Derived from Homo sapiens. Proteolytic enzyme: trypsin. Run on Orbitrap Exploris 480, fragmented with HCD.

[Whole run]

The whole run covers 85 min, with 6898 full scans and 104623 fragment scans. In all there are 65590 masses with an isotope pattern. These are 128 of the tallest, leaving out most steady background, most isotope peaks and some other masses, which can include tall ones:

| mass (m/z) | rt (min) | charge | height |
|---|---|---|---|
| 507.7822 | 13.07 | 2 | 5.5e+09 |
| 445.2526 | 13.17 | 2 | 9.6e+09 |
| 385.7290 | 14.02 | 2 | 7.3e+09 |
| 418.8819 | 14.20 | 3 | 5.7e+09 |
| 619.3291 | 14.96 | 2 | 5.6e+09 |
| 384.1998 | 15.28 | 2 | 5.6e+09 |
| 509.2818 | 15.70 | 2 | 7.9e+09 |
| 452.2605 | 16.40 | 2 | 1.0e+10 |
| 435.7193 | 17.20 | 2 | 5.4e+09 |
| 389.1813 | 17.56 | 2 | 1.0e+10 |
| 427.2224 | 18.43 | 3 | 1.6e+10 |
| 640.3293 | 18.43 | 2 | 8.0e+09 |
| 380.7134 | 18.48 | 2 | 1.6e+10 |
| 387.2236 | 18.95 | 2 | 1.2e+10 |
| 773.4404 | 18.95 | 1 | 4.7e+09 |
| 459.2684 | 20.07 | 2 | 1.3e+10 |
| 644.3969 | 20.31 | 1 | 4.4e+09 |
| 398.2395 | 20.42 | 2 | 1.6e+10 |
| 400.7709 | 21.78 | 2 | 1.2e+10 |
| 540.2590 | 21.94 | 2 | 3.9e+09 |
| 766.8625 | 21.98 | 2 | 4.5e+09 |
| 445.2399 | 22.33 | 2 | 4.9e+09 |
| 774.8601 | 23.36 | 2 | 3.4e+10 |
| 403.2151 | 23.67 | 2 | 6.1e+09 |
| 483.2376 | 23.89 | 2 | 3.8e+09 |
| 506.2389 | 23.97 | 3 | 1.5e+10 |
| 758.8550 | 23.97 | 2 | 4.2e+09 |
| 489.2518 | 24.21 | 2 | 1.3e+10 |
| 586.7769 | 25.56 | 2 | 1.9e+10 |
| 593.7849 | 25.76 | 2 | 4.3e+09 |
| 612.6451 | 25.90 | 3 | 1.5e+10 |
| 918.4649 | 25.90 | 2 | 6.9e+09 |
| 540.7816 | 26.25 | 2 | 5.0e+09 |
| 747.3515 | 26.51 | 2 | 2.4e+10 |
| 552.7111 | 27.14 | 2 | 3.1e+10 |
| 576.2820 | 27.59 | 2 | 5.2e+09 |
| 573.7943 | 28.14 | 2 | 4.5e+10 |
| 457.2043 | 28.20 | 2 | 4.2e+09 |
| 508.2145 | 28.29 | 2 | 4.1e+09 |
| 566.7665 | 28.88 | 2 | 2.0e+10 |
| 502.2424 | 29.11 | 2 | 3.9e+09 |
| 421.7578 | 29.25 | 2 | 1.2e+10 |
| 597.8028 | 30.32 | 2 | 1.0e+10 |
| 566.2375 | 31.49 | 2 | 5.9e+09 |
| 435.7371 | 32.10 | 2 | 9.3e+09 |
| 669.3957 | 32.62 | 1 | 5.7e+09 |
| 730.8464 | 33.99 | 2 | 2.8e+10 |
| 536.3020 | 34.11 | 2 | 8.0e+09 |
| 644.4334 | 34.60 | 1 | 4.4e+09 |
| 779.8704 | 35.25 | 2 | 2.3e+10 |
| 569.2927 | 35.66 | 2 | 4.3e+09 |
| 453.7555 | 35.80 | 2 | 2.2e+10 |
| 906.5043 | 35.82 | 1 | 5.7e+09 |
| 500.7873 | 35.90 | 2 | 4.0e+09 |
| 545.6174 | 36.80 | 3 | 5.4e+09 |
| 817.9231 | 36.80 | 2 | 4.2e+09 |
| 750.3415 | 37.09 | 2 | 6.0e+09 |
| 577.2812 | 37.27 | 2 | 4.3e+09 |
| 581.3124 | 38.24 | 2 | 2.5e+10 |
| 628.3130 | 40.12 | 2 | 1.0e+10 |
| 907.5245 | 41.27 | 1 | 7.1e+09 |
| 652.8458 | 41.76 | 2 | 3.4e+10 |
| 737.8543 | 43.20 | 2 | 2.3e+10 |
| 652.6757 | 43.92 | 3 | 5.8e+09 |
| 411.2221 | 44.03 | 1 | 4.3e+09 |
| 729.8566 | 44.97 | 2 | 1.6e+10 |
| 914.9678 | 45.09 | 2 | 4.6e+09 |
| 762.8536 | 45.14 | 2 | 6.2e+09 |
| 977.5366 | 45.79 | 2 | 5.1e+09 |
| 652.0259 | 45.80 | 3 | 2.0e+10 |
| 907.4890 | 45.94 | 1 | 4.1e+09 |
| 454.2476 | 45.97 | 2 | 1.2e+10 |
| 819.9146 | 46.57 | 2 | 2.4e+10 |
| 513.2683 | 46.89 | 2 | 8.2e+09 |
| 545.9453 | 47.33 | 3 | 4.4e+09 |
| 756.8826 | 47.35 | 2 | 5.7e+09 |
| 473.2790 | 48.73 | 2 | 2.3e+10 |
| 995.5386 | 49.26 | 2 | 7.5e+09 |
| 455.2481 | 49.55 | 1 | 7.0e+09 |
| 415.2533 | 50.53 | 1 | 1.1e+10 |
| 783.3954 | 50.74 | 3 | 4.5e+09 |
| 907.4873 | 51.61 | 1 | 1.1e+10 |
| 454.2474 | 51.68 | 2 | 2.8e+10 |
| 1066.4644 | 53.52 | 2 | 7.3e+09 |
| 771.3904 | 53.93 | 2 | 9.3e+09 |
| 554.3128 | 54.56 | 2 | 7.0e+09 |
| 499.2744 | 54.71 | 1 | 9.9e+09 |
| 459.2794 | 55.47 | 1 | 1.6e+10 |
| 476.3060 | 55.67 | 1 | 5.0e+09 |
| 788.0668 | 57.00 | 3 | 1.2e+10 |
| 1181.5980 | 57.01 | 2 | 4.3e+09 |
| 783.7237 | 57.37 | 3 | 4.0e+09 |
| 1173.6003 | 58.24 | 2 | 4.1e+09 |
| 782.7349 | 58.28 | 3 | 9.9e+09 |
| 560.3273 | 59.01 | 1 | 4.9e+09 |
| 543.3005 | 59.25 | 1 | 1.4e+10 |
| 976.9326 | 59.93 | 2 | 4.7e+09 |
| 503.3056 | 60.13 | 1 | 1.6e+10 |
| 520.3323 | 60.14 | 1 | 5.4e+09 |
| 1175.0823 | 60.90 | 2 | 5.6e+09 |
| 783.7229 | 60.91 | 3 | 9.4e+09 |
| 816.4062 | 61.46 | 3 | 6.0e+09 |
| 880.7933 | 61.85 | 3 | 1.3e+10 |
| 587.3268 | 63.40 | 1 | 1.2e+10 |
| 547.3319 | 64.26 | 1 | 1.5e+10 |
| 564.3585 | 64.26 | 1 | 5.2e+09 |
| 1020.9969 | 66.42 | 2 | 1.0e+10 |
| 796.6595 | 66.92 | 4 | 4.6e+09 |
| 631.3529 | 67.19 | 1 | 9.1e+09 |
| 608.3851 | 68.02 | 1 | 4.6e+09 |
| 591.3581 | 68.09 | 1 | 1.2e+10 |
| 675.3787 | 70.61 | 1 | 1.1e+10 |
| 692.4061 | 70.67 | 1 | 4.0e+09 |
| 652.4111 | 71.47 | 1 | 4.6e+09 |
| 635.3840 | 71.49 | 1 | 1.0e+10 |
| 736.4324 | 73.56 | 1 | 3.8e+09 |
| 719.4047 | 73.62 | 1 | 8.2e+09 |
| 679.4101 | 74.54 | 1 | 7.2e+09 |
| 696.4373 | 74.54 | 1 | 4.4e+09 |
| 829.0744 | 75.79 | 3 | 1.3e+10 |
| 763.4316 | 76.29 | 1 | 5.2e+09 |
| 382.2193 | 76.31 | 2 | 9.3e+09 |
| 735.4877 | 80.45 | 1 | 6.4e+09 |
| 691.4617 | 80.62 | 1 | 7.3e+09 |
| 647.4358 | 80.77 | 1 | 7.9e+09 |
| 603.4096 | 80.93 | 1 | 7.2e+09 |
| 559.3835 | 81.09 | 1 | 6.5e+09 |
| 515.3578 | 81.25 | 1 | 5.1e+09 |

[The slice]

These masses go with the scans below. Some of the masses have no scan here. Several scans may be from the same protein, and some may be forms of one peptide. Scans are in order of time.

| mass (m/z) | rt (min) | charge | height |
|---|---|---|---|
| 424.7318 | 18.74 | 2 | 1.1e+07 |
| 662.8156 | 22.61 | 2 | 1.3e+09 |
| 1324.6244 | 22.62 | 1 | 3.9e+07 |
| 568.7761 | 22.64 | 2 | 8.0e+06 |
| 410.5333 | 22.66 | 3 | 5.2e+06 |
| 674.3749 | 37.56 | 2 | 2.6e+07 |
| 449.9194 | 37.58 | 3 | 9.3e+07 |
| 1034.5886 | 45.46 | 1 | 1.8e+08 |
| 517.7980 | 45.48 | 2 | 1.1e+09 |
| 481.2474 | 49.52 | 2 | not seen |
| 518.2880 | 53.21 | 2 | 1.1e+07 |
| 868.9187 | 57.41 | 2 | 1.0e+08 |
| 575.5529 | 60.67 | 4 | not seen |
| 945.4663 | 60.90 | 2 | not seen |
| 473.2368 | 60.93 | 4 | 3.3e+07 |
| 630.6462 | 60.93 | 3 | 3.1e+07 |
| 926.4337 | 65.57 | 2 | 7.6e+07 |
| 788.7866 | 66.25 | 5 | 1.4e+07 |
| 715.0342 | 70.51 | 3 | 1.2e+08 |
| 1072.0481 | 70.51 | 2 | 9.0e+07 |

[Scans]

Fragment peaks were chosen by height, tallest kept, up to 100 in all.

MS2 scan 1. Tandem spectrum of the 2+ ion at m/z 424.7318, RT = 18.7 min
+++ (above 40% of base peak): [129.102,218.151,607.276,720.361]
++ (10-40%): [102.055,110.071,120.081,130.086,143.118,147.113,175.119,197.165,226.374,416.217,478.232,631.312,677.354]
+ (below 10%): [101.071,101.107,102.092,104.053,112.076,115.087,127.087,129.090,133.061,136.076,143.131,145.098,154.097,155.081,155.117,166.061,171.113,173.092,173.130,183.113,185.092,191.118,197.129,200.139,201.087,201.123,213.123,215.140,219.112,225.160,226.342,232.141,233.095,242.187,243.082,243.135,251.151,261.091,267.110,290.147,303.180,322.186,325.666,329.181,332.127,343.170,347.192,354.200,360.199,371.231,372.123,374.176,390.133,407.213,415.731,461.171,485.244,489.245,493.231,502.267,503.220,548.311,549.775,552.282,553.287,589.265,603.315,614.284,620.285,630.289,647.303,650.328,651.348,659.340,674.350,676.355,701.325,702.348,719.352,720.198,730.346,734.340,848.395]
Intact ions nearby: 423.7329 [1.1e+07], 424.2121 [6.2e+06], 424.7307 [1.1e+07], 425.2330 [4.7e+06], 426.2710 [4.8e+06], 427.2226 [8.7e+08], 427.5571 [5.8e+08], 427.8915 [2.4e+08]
Fragment annotation: {"101.107": "a1", "102.055": "Imm-E", "104.053": "Imm-M", "129.102": "y1-18", "130.086": "y1-17", "147.113": "y1", "173.092": "internal EA-28", "200.139": "y2-18", "201.087": "internal EA", "201.123": "y2-17", "215.140": "internal LE-28", "218.151": "y2", "225.160": "b2-17", "233.095": "internal EM-28", "242.187": "b2", "243.082": "internal EM-18", "243.135": "internal LE", "261.091": "internal EM", "329.181": "y3-18", "332.127": "internal MEA", "343.170": "b6-17(2+)", "347.192": "y3", "354.200": "b3-17", "371.231": "b3", "372.123": "internal EME-18", "374.176": "internal LEM", "390.133": "internal EME", "415.731": "parent-18(2+)", "416.217": "parent-17(2+)", "461.171": "internal EMEA", "478.232": "y4", "485.244": "b4-17", "502.267": "b4", "503.220": "internal LEME", "589.265": "y5-18", "603.315": "a5", "607.276": "y5", "614.284": "b5-17", "631.312": "b5", "674.350": "a6", "702.348": "b6", "720.361": "y6"}
Assignment: KLEMEAK (99%)
From: Unconventional myosin-VI (MYO6, Q9UM54)

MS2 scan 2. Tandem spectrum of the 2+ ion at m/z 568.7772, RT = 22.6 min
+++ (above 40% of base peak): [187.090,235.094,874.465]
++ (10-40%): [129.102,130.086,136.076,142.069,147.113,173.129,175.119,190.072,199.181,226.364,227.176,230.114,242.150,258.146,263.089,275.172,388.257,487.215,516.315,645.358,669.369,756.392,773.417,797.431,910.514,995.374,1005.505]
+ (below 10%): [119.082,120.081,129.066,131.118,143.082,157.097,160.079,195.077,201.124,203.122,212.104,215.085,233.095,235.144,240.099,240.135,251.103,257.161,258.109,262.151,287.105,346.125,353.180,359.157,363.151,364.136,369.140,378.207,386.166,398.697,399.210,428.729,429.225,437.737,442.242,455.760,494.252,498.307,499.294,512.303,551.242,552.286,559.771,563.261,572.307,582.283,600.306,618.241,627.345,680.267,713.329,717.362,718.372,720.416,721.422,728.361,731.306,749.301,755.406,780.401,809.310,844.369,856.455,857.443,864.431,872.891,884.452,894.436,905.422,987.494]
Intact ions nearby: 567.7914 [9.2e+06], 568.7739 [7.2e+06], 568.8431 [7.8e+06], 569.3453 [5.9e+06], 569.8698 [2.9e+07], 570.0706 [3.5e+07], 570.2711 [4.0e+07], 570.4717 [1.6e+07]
Fragment annotation: {"129.102": "y1-18", "130.086": "y1-17", "147.113": "y1", "212.104": "internal TQ-18", "215.085": "internal MT-18", "230.114": "internal TQ", "233.095": "internal MT", "235.094": "a2", "240.099": "internal QE-18", "242.150": "internal QI", "257.161": "y2-18", "258.109": "internal QE", "258.146": "y2-17", "263.089": "b2", "275.172": "y2", "346.125": "b3-18", "359.157": "internal TQE", "364.136": "b3", "378.207": "y6-18(2+)", "386.166": "internal QEQ", "388.257": "y3", "428.729": "y7-18(2+)", "429.225": "y7-17(2+)", "437.737": "y7(2+)", "487.215": "internal TQEQ", "494.252": "y8-18(2+)", "498.307": "y4-18", "516.315": "y4", "559.771": "parent-18(2+)", "627.345": "y5-18", "645.358": "y5", "749.301": "b6", "755.406": "y6-18", "756.392": "y6-17", "773.417": "y6", "844.369": "b7-18", "856.455": "y7-18", "857.443": "y7-17", "874.465": "y7", "987.494": "y8-18", "1005.505": "y8"}
Assignment: MMTQEQIQK (99%)
From: Unconventional myosin-VI (MYO6, Q9UM54)

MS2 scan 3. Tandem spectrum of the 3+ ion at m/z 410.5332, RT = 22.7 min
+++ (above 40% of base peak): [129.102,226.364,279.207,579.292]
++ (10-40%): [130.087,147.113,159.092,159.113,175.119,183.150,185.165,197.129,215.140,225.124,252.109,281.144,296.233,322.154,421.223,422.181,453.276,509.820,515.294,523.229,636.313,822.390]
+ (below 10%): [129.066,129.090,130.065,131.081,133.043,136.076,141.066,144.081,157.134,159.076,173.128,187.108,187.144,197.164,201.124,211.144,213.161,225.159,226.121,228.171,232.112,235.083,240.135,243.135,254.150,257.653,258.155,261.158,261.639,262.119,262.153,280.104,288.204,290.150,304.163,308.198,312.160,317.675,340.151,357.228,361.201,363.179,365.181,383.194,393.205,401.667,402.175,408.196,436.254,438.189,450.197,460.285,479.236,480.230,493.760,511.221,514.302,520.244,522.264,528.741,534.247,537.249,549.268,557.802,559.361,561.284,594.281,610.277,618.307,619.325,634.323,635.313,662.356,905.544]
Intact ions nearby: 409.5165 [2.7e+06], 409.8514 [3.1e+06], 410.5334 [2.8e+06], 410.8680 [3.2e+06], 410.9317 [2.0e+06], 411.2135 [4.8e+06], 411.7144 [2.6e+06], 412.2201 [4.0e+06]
Fragment annotation: {"129.102": "a1", "133.043": "Imm-C(cam)", "159.092": "Imm-W", "175.119": "y1", "262.119": "y4(2+)", "262.153": "y2", "408.196": "b3", "422.181": "y3", "438.189": "internal NHW", "480.230": "y7(2+)", "523.229": "y4", "528.741": "y8-17(2+)", "537.249": "y8(2+)", "594.281": "b4", "618.307": "y5-18", "636.313": "y5", "822.390": "y6"}
Assignment: [+57.0215]-VNHWLTC[+57.0215]SR (85%); or none of these (15%)
From: Unconventional myosin-VI (MYO6, Q9UM54)

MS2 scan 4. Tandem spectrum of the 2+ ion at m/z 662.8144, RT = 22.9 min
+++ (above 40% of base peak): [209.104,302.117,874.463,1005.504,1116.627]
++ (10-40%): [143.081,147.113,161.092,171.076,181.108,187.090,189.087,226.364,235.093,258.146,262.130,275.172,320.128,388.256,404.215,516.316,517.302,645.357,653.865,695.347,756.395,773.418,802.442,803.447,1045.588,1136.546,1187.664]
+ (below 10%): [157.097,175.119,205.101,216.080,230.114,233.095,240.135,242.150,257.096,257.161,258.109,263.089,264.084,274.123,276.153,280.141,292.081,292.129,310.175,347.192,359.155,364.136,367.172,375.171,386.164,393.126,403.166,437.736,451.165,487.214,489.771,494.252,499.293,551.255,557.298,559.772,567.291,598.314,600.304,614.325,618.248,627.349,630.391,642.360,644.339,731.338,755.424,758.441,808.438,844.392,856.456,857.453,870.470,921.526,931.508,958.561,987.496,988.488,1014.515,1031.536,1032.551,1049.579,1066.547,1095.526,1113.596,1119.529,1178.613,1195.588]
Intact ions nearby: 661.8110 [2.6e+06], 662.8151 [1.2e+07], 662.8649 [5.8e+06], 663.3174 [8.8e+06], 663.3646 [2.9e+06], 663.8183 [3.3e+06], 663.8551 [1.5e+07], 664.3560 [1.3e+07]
Against scan 2, this peptide measures about 188.07 Da heavier. Recurring here: that scan's y2, y3, y4, y5, y6, y7, y7(2+) and y8. Shifted by that mass: scan 2's b2 to 451.165 (b4 here).
Fragment annotation: {"147.113": "y1", "161.092": "a2", "171.076": "b2-18", "189.087": "b2", "205.101": "internal TM-28", "230.114": "internal TQ", "233.095": "internal TM", "235.093": "internal MM-28", "242.150": "internal QI", "257.161": "y2-18", "258.109": "internal QE", "258.146": "y2-17", "263.089": "internal MM", "275.172": "y2", "292.129": "a3", "302.117": "b3-18", "320.128": "b3", "359.155": "internal TQE", "364.136": "internal TMM", "388.256": "y3", "437.736": "y7(2+)", "451.165": "b4", "487.214": "internal TQEQ", "494.252": "y8-18(2+)", "499.293": "y4-17", "516.316": "y4", "559.772": "y9-18(2+)", "627.349": "y5-18", "645.357": "y5", "756.395": "y6-17", "773.418": "y6", "856.456": "y7-18", "874.463": "y7", "987.496": "y8-18", "1005.504": "y8", "1119.529": "y9-17", "1136.546": "y9"}
Assignment: STMMTQEQIQK (99%)
From: Unconventional myosin-VI (MYO6, Q9UM54)
Further peaks fit a co-eluting peptide: HAASTVQILGAEK, charge 2, m/z 662.86; its peaks: b2 209.104, b3 280.141, y3 347.192, b4 367.172, y4 404.215, y5 517.302, b6 567.291, b7 695.347, y7 758.441, b8 808.438, y9 958.561, y10 1045.588, b11 1049.579, y11 1116.627, b12 1178.613, y12 1187.664

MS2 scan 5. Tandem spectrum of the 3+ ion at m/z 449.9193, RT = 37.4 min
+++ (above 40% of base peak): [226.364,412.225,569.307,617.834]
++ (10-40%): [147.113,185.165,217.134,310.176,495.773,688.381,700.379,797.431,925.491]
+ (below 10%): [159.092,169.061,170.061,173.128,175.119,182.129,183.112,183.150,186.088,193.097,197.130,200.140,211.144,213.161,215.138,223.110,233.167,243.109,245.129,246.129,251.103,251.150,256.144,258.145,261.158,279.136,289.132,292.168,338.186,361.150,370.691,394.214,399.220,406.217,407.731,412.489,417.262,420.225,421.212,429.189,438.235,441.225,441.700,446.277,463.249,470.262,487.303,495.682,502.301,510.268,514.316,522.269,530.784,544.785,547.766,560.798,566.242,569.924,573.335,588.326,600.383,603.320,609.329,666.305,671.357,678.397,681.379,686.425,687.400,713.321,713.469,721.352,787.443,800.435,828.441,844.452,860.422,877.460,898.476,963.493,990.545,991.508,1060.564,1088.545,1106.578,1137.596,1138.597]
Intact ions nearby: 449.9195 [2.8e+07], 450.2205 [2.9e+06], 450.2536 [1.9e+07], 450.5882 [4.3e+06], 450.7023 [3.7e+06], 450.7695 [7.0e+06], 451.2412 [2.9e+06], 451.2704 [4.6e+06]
Fragment annotation: {"147.113": "y1", "183.150": "a2", "211.144": "b2", "292.168": "y2-18", "310.176": "y2", "412.225": "y10(3+)", "417.262": "internal FIR", "420.225": "y3-18", "421.212": "y3-17", "438.235": "y3", "495.773": "y8(2+)", "514.316": "internal PFIR", "560.798": "y9-17(2+)", "569.307": "y9(2+)", "617.834": "y10(2+)", "721.352": "y6", "860.422": "y7-17", "877.460": "y7", "990.545": "y8"}
Assignment: IPFIRPADQYK (99%)
From: Unconventional myosin-VI (MYO6, Q9UM54)

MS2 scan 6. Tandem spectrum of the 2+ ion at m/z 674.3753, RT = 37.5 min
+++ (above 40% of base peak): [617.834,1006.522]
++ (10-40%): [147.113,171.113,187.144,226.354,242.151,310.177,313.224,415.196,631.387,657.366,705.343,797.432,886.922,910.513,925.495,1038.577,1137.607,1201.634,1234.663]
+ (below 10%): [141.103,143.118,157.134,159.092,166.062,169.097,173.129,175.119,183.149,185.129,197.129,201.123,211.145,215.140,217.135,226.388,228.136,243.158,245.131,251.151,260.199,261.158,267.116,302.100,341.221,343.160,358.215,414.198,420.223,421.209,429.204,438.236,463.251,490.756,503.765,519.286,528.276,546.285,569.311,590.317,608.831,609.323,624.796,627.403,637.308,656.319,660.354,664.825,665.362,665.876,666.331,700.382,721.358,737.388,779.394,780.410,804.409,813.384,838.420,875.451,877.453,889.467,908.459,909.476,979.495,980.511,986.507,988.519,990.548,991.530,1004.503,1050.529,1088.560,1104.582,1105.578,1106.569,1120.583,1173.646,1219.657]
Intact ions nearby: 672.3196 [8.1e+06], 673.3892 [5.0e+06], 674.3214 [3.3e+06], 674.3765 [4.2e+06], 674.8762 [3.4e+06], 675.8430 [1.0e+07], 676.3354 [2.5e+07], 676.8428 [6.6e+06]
Same neutral mass as scan 5, at another charge and at about the same time. The peaks in common include scan 5's y1, y2, y3, y6, y7, y8, y9(2+) and y10(2+).
Fragment annotation: {"147.113": "y1", "183.149": "a2", "211.145": "b2", "310.177": "y2", "358.215": "b3", "420.223": "y3-18", "421.209": "y3-17", "438.236": "y3", "569.311": "y9(2+)", "608.831": "y10-18(2+)", "609.323": "y10-17(2+)", "617.834": "y10(2+)", "627.403": "b5", "665.362": "parent-18(2+)", "721.358": "y6", "877.453": "y7", "910.513": "b8", "990.548": "y8", "1038.577": "b9", "1120.583": "y9-17", "1137.607": "y9", "1173.646": "a10", "1201.634": "b10", "1234.663": "y10"}
Assignment: IPFIRPADQYK (99%)
From: Unconventional myosin-VI (MYO6, Q9UM54)

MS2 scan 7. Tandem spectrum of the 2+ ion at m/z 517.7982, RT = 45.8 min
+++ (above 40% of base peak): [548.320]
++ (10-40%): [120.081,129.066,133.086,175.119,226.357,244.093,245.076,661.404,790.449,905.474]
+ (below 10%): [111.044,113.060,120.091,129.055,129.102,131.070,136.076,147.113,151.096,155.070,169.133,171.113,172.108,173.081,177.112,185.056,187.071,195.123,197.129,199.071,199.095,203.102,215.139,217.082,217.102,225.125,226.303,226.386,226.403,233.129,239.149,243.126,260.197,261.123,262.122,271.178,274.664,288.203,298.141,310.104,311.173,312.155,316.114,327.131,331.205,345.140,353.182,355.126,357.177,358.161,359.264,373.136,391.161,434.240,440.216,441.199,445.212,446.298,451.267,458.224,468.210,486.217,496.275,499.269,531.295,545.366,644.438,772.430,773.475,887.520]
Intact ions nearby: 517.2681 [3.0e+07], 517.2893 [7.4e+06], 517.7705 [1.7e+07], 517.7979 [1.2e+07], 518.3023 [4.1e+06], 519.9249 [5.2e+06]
Fragment annotation: {"120.081": "Imm-F", "129.102": "y1-18", "147.113": "y1", "215.139": "y4-17(2+)", "260.197": "y2", "262.122": "b2", "359.264": "y3", "391.161": "b3", "446.298": "y4", "545.366": "y5", "644.438": "y6", "773.475": "y7", "887.520": "y8"}
Assignment: FNEVVSVLK (90%)
From: Unconventional myosin-VI (MYO6, Q9UM54)
Further peaks fit a co-eluting peptide: GADELPYLR, charge 2, m/z 517.27; its peaks: b2 129.066, y1 175.119, b3 244.093, y2 288.203, b4 373.136, y3 451.267, b5 486.217, y4 548.320, y5 661.404, y6 790.449, y7 905.474

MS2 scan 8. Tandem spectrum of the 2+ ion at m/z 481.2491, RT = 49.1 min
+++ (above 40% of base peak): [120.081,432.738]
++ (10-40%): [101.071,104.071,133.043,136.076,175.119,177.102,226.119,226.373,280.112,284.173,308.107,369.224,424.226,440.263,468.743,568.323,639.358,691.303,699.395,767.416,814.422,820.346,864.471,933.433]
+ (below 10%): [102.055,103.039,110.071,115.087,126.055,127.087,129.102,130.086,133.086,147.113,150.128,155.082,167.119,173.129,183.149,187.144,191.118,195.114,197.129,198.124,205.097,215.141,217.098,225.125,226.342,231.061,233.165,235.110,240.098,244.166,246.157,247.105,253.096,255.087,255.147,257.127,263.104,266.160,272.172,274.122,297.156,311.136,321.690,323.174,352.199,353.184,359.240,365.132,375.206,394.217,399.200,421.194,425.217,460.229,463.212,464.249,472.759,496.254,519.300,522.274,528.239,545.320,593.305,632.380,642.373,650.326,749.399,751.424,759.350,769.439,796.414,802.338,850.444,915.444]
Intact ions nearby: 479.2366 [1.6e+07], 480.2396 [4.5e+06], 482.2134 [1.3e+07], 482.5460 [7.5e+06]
Fragment annotation: {"120.081": "Imm-F", "175.119": "y1", "235.110": "a2", "246.157": "y2", "263.104": "b2", "321.690": "y5(2+)", "359.240": "y3", "399.200": "y7-17(2+)", "545.320": "y4", "642.373": "y5", "699.395": "y6", "796.414": "y7-18", "814.422": "y7"}
Assignment: FDGPWIAR (95%)
From: Unconventional myosin-VI (MYO6, Q9UM54)

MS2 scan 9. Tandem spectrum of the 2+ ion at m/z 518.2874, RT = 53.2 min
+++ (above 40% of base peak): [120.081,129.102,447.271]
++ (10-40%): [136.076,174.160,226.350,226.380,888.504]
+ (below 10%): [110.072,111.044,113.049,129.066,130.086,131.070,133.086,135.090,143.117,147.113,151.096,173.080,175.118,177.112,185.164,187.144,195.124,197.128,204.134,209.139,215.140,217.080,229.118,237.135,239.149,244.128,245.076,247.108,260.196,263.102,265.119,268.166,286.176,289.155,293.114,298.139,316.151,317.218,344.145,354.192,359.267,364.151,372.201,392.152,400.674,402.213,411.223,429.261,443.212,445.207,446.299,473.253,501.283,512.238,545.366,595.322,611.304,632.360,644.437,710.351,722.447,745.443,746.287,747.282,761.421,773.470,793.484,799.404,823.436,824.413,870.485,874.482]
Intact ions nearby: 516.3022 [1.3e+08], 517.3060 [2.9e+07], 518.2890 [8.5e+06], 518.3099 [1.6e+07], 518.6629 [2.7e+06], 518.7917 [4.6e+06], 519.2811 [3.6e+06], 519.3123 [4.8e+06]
Relative to scan 7, the neutral mass is about 0.98 Da heavier. Recurring here: that scan's y1, y2, y3, y4, y5, y6 and y7. Moved by the same mass: scan 7's b2 to 263.102, y8 to 888.504.
Fragment annotation: {"120.081": "Imm-F", "129.102": "y1-18", "130.086": "y1-17", "147.113": "y1", "215.140": "y4-17(2+)", "260.196": "y2", "263.102": "b2", "268.166": "internal VVS-18", "286.176": "internal VVS", "344.145": "internal N[+0.9840]EV", "359.267": "y3", "364.151": "a3", "392.152": "b3", "443.212": "internal N[+0.9840]EVV", "446.299": "y4", "545.366": "y5", "644.437": "y6", "773.470": "y7", "870.485": "y8-18", "888.504": "y8"}
Assignment: FN[+0.9840]EVVSVLK (99%)
From: Unconventional myosin-VI (MYO6, Q9UM54)

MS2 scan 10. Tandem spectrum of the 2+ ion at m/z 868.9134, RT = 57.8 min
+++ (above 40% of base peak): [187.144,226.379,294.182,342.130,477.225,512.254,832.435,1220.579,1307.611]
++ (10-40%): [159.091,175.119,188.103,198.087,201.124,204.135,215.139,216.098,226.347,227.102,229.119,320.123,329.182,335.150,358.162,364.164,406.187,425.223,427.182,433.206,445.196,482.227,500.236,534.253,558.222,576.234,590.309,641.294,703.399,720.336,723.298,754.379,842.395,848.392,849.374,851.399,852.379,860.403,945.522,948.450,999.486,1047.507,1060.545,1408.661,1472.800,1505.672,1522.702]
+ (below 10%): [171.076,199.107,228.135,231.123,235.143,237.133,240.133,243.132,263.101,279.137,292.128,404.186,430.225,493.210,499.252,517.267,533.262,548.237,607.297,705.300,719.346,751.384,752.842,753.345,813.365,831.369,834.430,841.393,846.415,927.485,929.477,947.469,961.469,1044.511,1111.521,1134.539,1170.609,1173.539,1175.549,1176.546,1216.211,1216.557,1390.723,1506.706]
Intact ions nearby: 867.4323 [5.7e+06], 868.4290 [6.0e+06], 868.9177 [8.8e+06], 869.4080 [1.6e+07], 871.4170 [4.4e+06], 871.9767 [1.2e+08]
Fragment annotation: {"175.119": "y1", "187.144": "a2", "215.139": "b2", "329.182": "b3", "335.150": "y2", "358.162": "internal DIE", "406.187": "y3", "477.225": "y4", "499.252": "b5-18", "500.236": "b5-17", "517.267": "b5", "590.309": "y5", "703.399": "y6", "752.842": "y13-18(2+)", "753.345": "y13-17(2+)", "832.435": "y7", "860.403": "parent-17(2+)", "945.522": "y8", "1060.545": "y9", "1220.579": "y10", "1307.611": "y11", "1408.661": "y12", "1505.672": "y13-17", "1522.702": "y13"}
Assignment: TINTSC[+57.0215]DIELLAAC[+57.0215]R (90%)
From: Unconventional myosin-VI (MYO6, Q9UM54)

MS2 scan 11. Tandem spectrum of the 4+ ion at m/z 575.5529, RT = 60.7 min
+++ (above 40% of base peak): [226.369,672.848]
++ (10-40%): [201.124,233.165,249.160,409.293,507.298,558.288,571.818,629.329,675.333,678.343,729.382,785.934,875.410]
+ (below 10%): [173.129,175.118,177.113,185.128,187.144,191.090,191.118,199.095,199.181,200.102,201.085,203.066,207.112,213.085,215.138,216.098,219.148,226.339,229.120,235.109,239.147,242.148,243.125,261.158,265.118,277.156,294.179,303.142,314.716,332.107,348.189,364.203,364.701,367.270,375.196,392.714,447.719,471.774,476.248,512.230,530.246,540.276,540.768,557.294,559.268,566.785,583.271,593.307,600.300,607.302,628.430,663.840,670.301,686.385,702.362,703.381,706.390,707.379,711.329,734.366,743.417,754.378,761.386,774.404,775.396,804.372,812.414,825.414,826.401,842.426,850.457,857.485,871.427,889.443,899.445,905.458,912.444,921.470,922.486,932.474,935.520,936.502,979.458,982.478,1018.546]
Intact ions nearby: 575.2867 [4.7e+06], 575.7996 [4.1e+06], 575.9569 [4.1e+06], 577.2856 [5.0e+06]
Fragment annotation: {"175.118": "y1", "185.128": "b2", "314.716": "y5(2+)", "332.107": "internal SDE", "471.774": "y8(2+)", "507.298": "y9(2+)", "512.230": "b5-17", "571.818": "y10(2+)", "583.271": "b6-17", "600.300": "b6", "628.430": "y5", "629.329": "y11(2+)", "663.840": "y12-18(2+)", "672.848": "y12(2+)", "711.329": "b7-18", "729.382": "y13(2+)", "785.934": "y14(2+)", "825.414": "b8-17", "842.426": "b8", "850.457": "y15(2+)"}
Assignment: IAQSEAELISDEAQADLALRR (99%)
From: Unconventional myosin-VI (MYO6, Q9UM54)
Further peaks fit a co-eluting peptide: YLAEVAAGDDK, charge 2, m/z 576.28; its peaks: b2 277.156, b3 348.189, y7 675.333, b8 775.396, y8 804.372, y9 875.410

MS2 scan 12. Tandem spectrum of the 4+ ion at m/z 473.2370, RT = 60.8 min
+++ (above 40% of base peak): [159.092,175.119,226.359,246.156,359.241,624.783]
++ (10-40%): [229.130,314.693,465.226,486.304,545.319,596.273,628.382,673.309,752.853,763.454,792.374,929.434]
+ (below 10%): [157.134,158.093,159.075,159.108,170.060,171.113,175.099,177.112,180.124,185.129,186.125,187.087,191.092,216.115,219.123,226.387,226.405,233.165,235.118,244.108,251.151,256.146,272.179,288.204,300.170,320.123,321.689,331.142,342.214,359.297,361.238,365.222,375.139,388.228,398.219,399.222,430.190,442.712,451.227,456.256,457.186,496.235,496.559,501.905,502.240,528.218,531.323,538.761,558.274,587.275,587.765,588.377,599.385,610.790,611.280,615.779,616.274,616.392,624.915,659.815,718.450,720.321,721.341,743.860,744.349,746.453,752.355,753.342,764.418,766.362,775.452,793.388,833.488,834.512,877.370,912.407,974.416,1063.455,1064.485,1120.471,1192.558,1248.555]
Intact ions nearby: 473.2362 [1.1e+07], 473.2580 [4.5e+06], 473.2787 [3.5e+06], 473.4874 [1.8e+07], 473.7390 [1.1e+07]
Against scan 8, the neutral mass is about 928.44 Da heavier. The peaks in common include that scan's y1, y2, y3, y4 and y5(2+).
Fragment annotation: {"157.134": "internal IA-28", "158.093": "y1-17", "159.092": "Imm-W", "175.119": "y1", "180.124": "y3(2+)", "185.129": "internal IA", "186.125": "b2", "216.115": "internal GW-28", "229.130": "y2-17", "244.108": "internal GW", "246.156": "y2", "300.170": "internal WI", "320.123": "internal FDG", "321.689": "y5(2+)", "342.214": "y3-17", "359.241": "y3", "430.190": "internal GWW", "457.186": "internal HFDG", "465.226": "b7(2+)", "538.761": "b8(2+)", "545.319": "y4", "558.274": "b4", "587.275": "b9-18(2+)", "587.765": "b9-17(2+)", "596.273": "b9(2+)", "615.779": "b10-18(2+)", "616.274": "b10-17(2+)", "624.783": "b10(2+)", "673.309": "b11(2+)", "721.341": "b5", "792.374": "b6", "912.407": "b7-17", "929.434": "b7", "1248.555": "b10"}
Assignment: KGWWYAHFDGPWIAR (99%)
From: Unconventional myosin-VI (MYO6, Q9UM54)
Further peaks fit a co-eluting peptide: ISFLPLTR, charge 2, m/z 473.79; its peaks: y4 486.304, y5 599.385, y6 746.453, y7 833.488

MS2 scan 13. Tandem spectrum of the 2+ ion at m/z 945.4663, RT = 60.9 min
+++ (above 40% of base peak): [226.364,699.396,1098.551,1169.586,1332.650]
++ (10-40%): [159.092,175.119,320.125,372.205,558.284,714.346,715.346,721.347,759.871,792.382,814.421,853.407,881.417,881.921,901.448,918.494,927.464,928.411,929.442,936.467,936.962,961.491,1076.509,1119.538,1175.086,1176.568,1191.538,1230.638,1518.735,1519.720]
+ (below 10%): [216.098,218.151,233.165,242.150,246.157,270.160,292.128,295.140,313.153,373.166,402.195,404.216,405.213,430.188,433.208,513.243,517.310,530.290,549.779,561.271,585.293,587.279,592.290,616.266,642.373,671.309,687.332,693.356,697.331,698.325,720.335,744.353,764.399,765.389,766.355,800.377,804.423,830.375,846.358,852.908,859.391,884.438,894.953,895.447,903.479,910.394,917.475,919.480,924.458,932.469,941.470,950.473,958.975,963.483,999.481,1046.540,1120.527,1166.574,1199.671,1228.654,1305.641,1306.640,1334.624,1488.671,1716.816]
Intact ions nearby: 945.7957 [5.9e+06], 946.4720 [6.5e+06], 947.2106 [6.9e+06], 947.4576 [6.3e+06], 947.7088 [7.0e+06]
The same neutral mass as scan 12, in a different charge state and at about the same time. Shared peaks include that scan's b4, b5, b6, b7, y1 and y2.
Fragment annotation: {"159.092": "Imm-W", "175.119": "y1", "246.157": "y2", "320.125": "internal FDG", "372.205": "b3", "373.166": "internal WW", "430.188": "internal GWW", "530.290": "a4", "549.779": "y9(2+)", "558.284": "b4", "585.293": "y10(2+)", "616.266": "b10-17(2+)", "642.373": "y5", "693.356": "a5", "699.396": "y6", "721.347": "b5", "759.871": "y12(2+)", "766.355": "b12(2+)", "792.382": "b6", "814.421": "y7", "852.908": "y13(2+)", "853.407": "y13(2+) isotope", "881.417": "y14(2+)", "881.921": "y14(2+) isotope", "901.448": "a7", "929.442": "b7", "936.467": "parent-18(2+)", "936.962": "parent-17(2+)", "961.491": "y8", "1076.509": "b8", "1098.551": "y9", "1169.586": "y10", "1191.538": "b9", "1332.650": "y11", "1518.735": "y12"}
Assignment: KGWWYAHFDGPWIAR (99%)
From: Unconventional myosin-VI (MYO6, Q9UM54)

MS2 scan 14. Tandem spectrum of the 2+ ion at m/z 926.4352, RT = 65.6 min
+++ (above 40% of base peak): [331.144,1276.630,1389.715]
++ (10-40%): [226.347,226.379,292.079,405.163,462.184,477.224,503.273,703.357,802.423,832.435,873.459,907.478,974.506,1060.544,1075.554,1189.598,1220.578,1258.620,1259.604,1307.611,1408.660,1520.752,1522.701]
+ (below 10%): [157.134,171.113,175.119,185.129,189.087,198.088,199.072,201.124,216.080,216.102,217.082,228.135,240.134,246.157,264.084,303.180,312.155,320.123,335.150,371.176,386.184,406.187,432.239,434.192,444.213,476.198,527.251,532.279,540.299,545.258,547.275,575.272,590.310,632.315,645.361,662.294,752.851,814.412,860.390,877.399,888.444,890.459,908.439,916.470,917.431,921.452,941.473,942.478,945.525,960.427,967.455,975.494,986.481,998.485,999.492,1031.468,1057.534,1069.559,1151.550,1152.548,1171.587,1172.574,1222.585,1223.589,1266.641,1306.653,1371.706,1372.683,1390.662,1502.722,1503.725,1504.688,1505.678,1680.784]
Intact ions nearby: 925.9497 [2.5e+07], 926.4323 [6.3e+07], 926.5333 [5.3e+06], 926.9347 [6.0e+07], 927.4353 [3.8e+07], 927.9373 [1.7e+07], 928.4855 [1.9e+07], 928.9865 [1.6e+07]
Relative to scan 10, this peptide measures about 115.04 Da heavier. Recurring here: that scan's y5, y7, y8, y9, y10, y11, y12 and y13.
Fragment annotation: {"175.119": "y1", "189.087": "a2", "199.072": "b2-18", "217.082": "b2", "312.155": "b3-18", "335.150": "y2", "406.187": "y3", "444.213": "b4", "477.224": "y4", "527.251": "b5-18", "545.258": "b5", "590.310": "y5", "752.851": "y13-18(2+)", "832.435": "y7", "917.431": "parent-18(2+)", "945.525": "y8", "1060.544": "y9", "1220.578": "y10", "1307.611": "y11", "1408.660": "y12", "1504.688": "y13-18", "1505.678": "y13-17", "1522.701": "y13"}
Assignment: DTINTSC[+57.0215]DIELLAAC[+57.0215]R (99%)
From: Unconventional myosin-VI (MYO6, Q9UM54)
Further peaks fit a co-eluting peptide: AVC[+57.0215]MLSNTTAVAEAWAR, charge 2, m/z 925.95; its peaks: b2 171.113, y2 246.157, b3 331.144, y3 432.239, b4 462.184, y4 503.273, b5 575.272, y5 632.315, y6 703.357, y7 802.423, y8 873.459, y9 974.506, y10 1075.554, y11 1189.598, y12 1276.630, y13 1389.715, y14 1520.752, y15 1680.784

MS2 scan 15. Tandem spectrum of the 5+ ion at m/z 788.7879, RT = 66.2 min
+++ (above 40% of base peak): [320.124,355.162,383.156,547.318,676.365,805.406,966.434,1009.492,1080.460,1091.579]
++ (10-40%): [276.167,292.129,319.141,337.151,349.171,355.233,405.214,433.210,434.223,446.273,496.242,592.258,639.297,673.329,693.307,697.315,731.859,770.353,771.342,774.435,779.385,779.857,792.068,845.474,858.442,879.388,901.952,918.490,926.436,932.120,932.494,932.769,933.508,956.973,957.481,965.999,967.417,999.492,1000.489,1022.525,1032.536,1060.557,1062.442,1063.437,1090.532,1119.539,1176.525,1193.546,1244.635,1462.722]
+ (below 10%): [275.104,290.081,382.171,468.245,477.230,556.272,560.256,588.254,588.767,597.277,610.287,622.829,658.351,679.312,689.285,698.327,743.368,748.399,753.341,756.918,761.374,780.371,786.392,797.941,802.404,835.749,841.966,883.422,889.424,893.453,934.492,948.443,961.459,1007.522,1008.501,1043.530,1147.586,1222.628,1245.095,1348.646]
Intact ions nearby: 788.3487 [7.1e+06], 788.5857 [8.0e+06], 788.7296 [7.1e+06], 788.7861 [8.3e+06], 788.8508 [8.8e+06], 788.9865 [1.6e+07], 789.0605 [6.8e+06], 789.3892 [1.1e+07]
Fragment annotation: {"276.167": "y2", "446.273": "y4", "547.318": "y5", "639.297": "b5", "658.351": "y6-18", "676.365": "y6", "748.399": "b13-17(2+)", "756.918": "b13(2+)", "797.941": "b14-17(2+)", "805.406": "y7", "835.749": "b22(3+)", "841.966": "b15(2+)", "918.490": "y8", "961.459": "b8-18", "1032.536": "y9"}
Assignment: QMELHPDKPPILLVAGKDDMEM[+15.9949]C[+57.0215]ELNLEETGLTR as its M+1 isotope (50%); or QMELHPDKPPILLVAGKDDM[+15.9949]EMC[+57.0215]ELNLEETGLTR as its M+1 isotope (40%)
Localization is not certain.
From: Unconventional myosin-VI (MYO6, Q9UM54)

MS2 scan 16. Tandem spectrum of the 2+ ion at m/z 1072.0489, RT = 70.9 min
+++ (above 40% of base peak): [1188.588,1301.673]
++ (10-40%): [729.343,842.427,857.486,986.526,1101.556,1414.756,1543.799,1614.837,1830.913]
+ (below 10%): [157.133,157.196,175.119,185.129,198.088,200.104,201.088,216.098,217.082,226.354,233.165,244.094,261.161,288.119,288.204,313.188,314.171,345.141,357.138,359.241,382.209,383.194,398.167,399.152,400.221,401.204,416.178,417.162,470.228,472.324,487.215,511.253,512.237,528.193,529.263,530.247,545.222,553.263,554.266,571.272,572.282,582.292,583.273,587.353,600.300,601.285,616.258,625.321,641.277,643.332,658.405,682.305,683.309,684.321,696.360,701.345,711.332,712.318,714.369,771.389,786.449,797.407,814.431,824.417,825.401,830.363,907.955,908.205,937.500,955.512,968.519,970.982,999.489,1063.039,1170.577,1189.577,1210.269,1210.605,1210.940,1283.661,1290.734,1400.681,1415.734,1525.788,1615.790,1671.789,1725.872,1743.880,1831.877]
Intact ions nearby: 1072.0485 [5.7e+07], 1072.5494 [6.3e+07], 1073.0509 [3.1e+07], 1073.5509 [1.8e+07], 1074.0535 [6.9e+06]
Relative to scan 11, the neutral mass is about 156.10 Da lighter. Recurring here: scan 11's b2, b6, b8 and y1. Shifted by that mass: that scan's y5 to 472.324 (y4 here).
Fragment annotation: {"157.133": "a2", "175.119": "y1", "185.129": "b2", "198.088": "internal QS-18", "200.104": "internal AQ", "201.088": "internal EA", "216.098": "internal QS", "217.082": "internal SE", "288.119": "internal SEA", "288.204": "y2", "313.188": "b3", "314.171": "internal AEL", "345.141": "internal QSE", "359.241": "y3", "382.209": "b4-18", "383.194": "b4-17", "400.221": "b4", "416.178": "internal AQSE", "417.162": "internal SEAE", "472.324": "y4", "511.253": "b5-18", "512.237": "b5-17", "529.263": "b5", "582.292": "b6-18", "583.273": "b6-17", "587.353": "y5", "600.300": "b6", "701.345": "a7", "711.332": "b7-18", "712.318": "b7-17", "729.343": "b7", "786.449": "y7", "814.431": "a8", "824.417": "b8-18", "825.401": "b8-17", "842.427": "b8", "857.486": "y8", "937.500": "b9-18", "955.512": "b9", "968.519": "y9-18", "970.982": "y18-18(2+)", "986.526": "y9", "1063.039": "parent-18(2+)", "1101.556": "y10", "1170.577": "y11-18", "1188.588": "y11", "1283.661": "y12-18", "1301.673": "y12", "1414.756": "y13", "1525.788": "y14-18", "1543.799": "y14", "1614.837": "y15", "1671.789": "b16", "1725.872": "y16-18", "1743.880": "y16", "1830.913": "y17"}
Assignment: IAQSEAELISDEAQADLALR (99%)
From: Unconventional myosin-VI (MYO6, Q9UM54)

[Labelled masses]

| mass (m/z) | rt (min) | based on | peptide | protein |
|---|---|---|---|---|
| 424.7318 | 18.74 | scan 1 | KLEMEAK | MYO6 |
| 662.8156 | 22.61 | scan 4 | STMMTQEQIQK | MYO6 |
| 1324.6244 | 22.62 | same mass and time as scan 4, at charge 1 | STMMTQEQIQK | MYO6 |
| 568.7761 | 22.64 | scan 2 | MMTQEQIQK | MYO6 |
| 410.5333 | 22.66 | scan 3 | [+57.0215]-VNHWLTC[+57.0215]SR | MYO6 |
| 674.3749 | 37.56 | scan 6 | IPFIRPADQYK | MYO6 |
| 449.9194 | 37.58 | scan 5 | IPFIRPADQYK | MYO6 |
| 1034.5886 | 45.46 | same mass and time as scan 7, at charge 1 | FNEVVSVLK | MYO6 |
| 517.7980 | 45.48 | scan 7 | FNEVVSVLK | MYO6 |
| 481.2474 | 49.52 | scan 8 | FDGPWIAR | MYO6 |
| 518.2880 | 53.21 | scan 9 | FN[+0.9840]EVVSVLK | MYO6 |
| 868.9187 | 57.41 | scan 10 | TINTSC[+57.0215]DIELLAAC[+57.0215]R | MYO6 |
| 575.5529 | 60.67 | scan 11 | IAQSEAELISDEAQADLALRR | MYO6 |
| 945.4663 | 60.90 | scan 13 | KGWWYAHFDGPWIAR | MYO6 |
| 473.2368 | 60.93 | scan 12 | KGWWYAHFDGPWIAR | MYO6 |
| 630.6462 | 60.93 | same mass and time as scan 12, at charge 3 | KGWWYAHFDGPWIAR | MYO6 |
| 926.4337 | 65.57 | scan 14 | DTINTSC[+57.0215]DIELLAAC[+57.0215]R | MYO6 |
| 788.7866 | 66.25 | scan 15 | QMELHPDKPPILLVAGKDDMEM[+15.9949]C[+57.0215]ELNLEETGLTR as its M+1 isotope (site uncertain) | MYO6 |
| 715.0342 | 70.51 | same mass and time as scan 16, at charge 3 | IAQSEAELISDEAQADLALR | MYO6 |
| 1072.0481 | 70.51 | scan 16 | IAQSEAELISDEAQADLALR | MYO6 |

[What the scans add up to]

- Scans 1, 2, 3, 4, 5, 6, 7, 8, 9, 10, 11, 12, 13, 14, 15 and 16: 13 peptides of Unconventional myosin-VI (MYO6, Q9UM54). These scans cover residues 784-792, 853-861, 887-897, 957-963, 1016-1036, 1096-1111, 1182-1192 and 1199-1247 of its 1294 residues.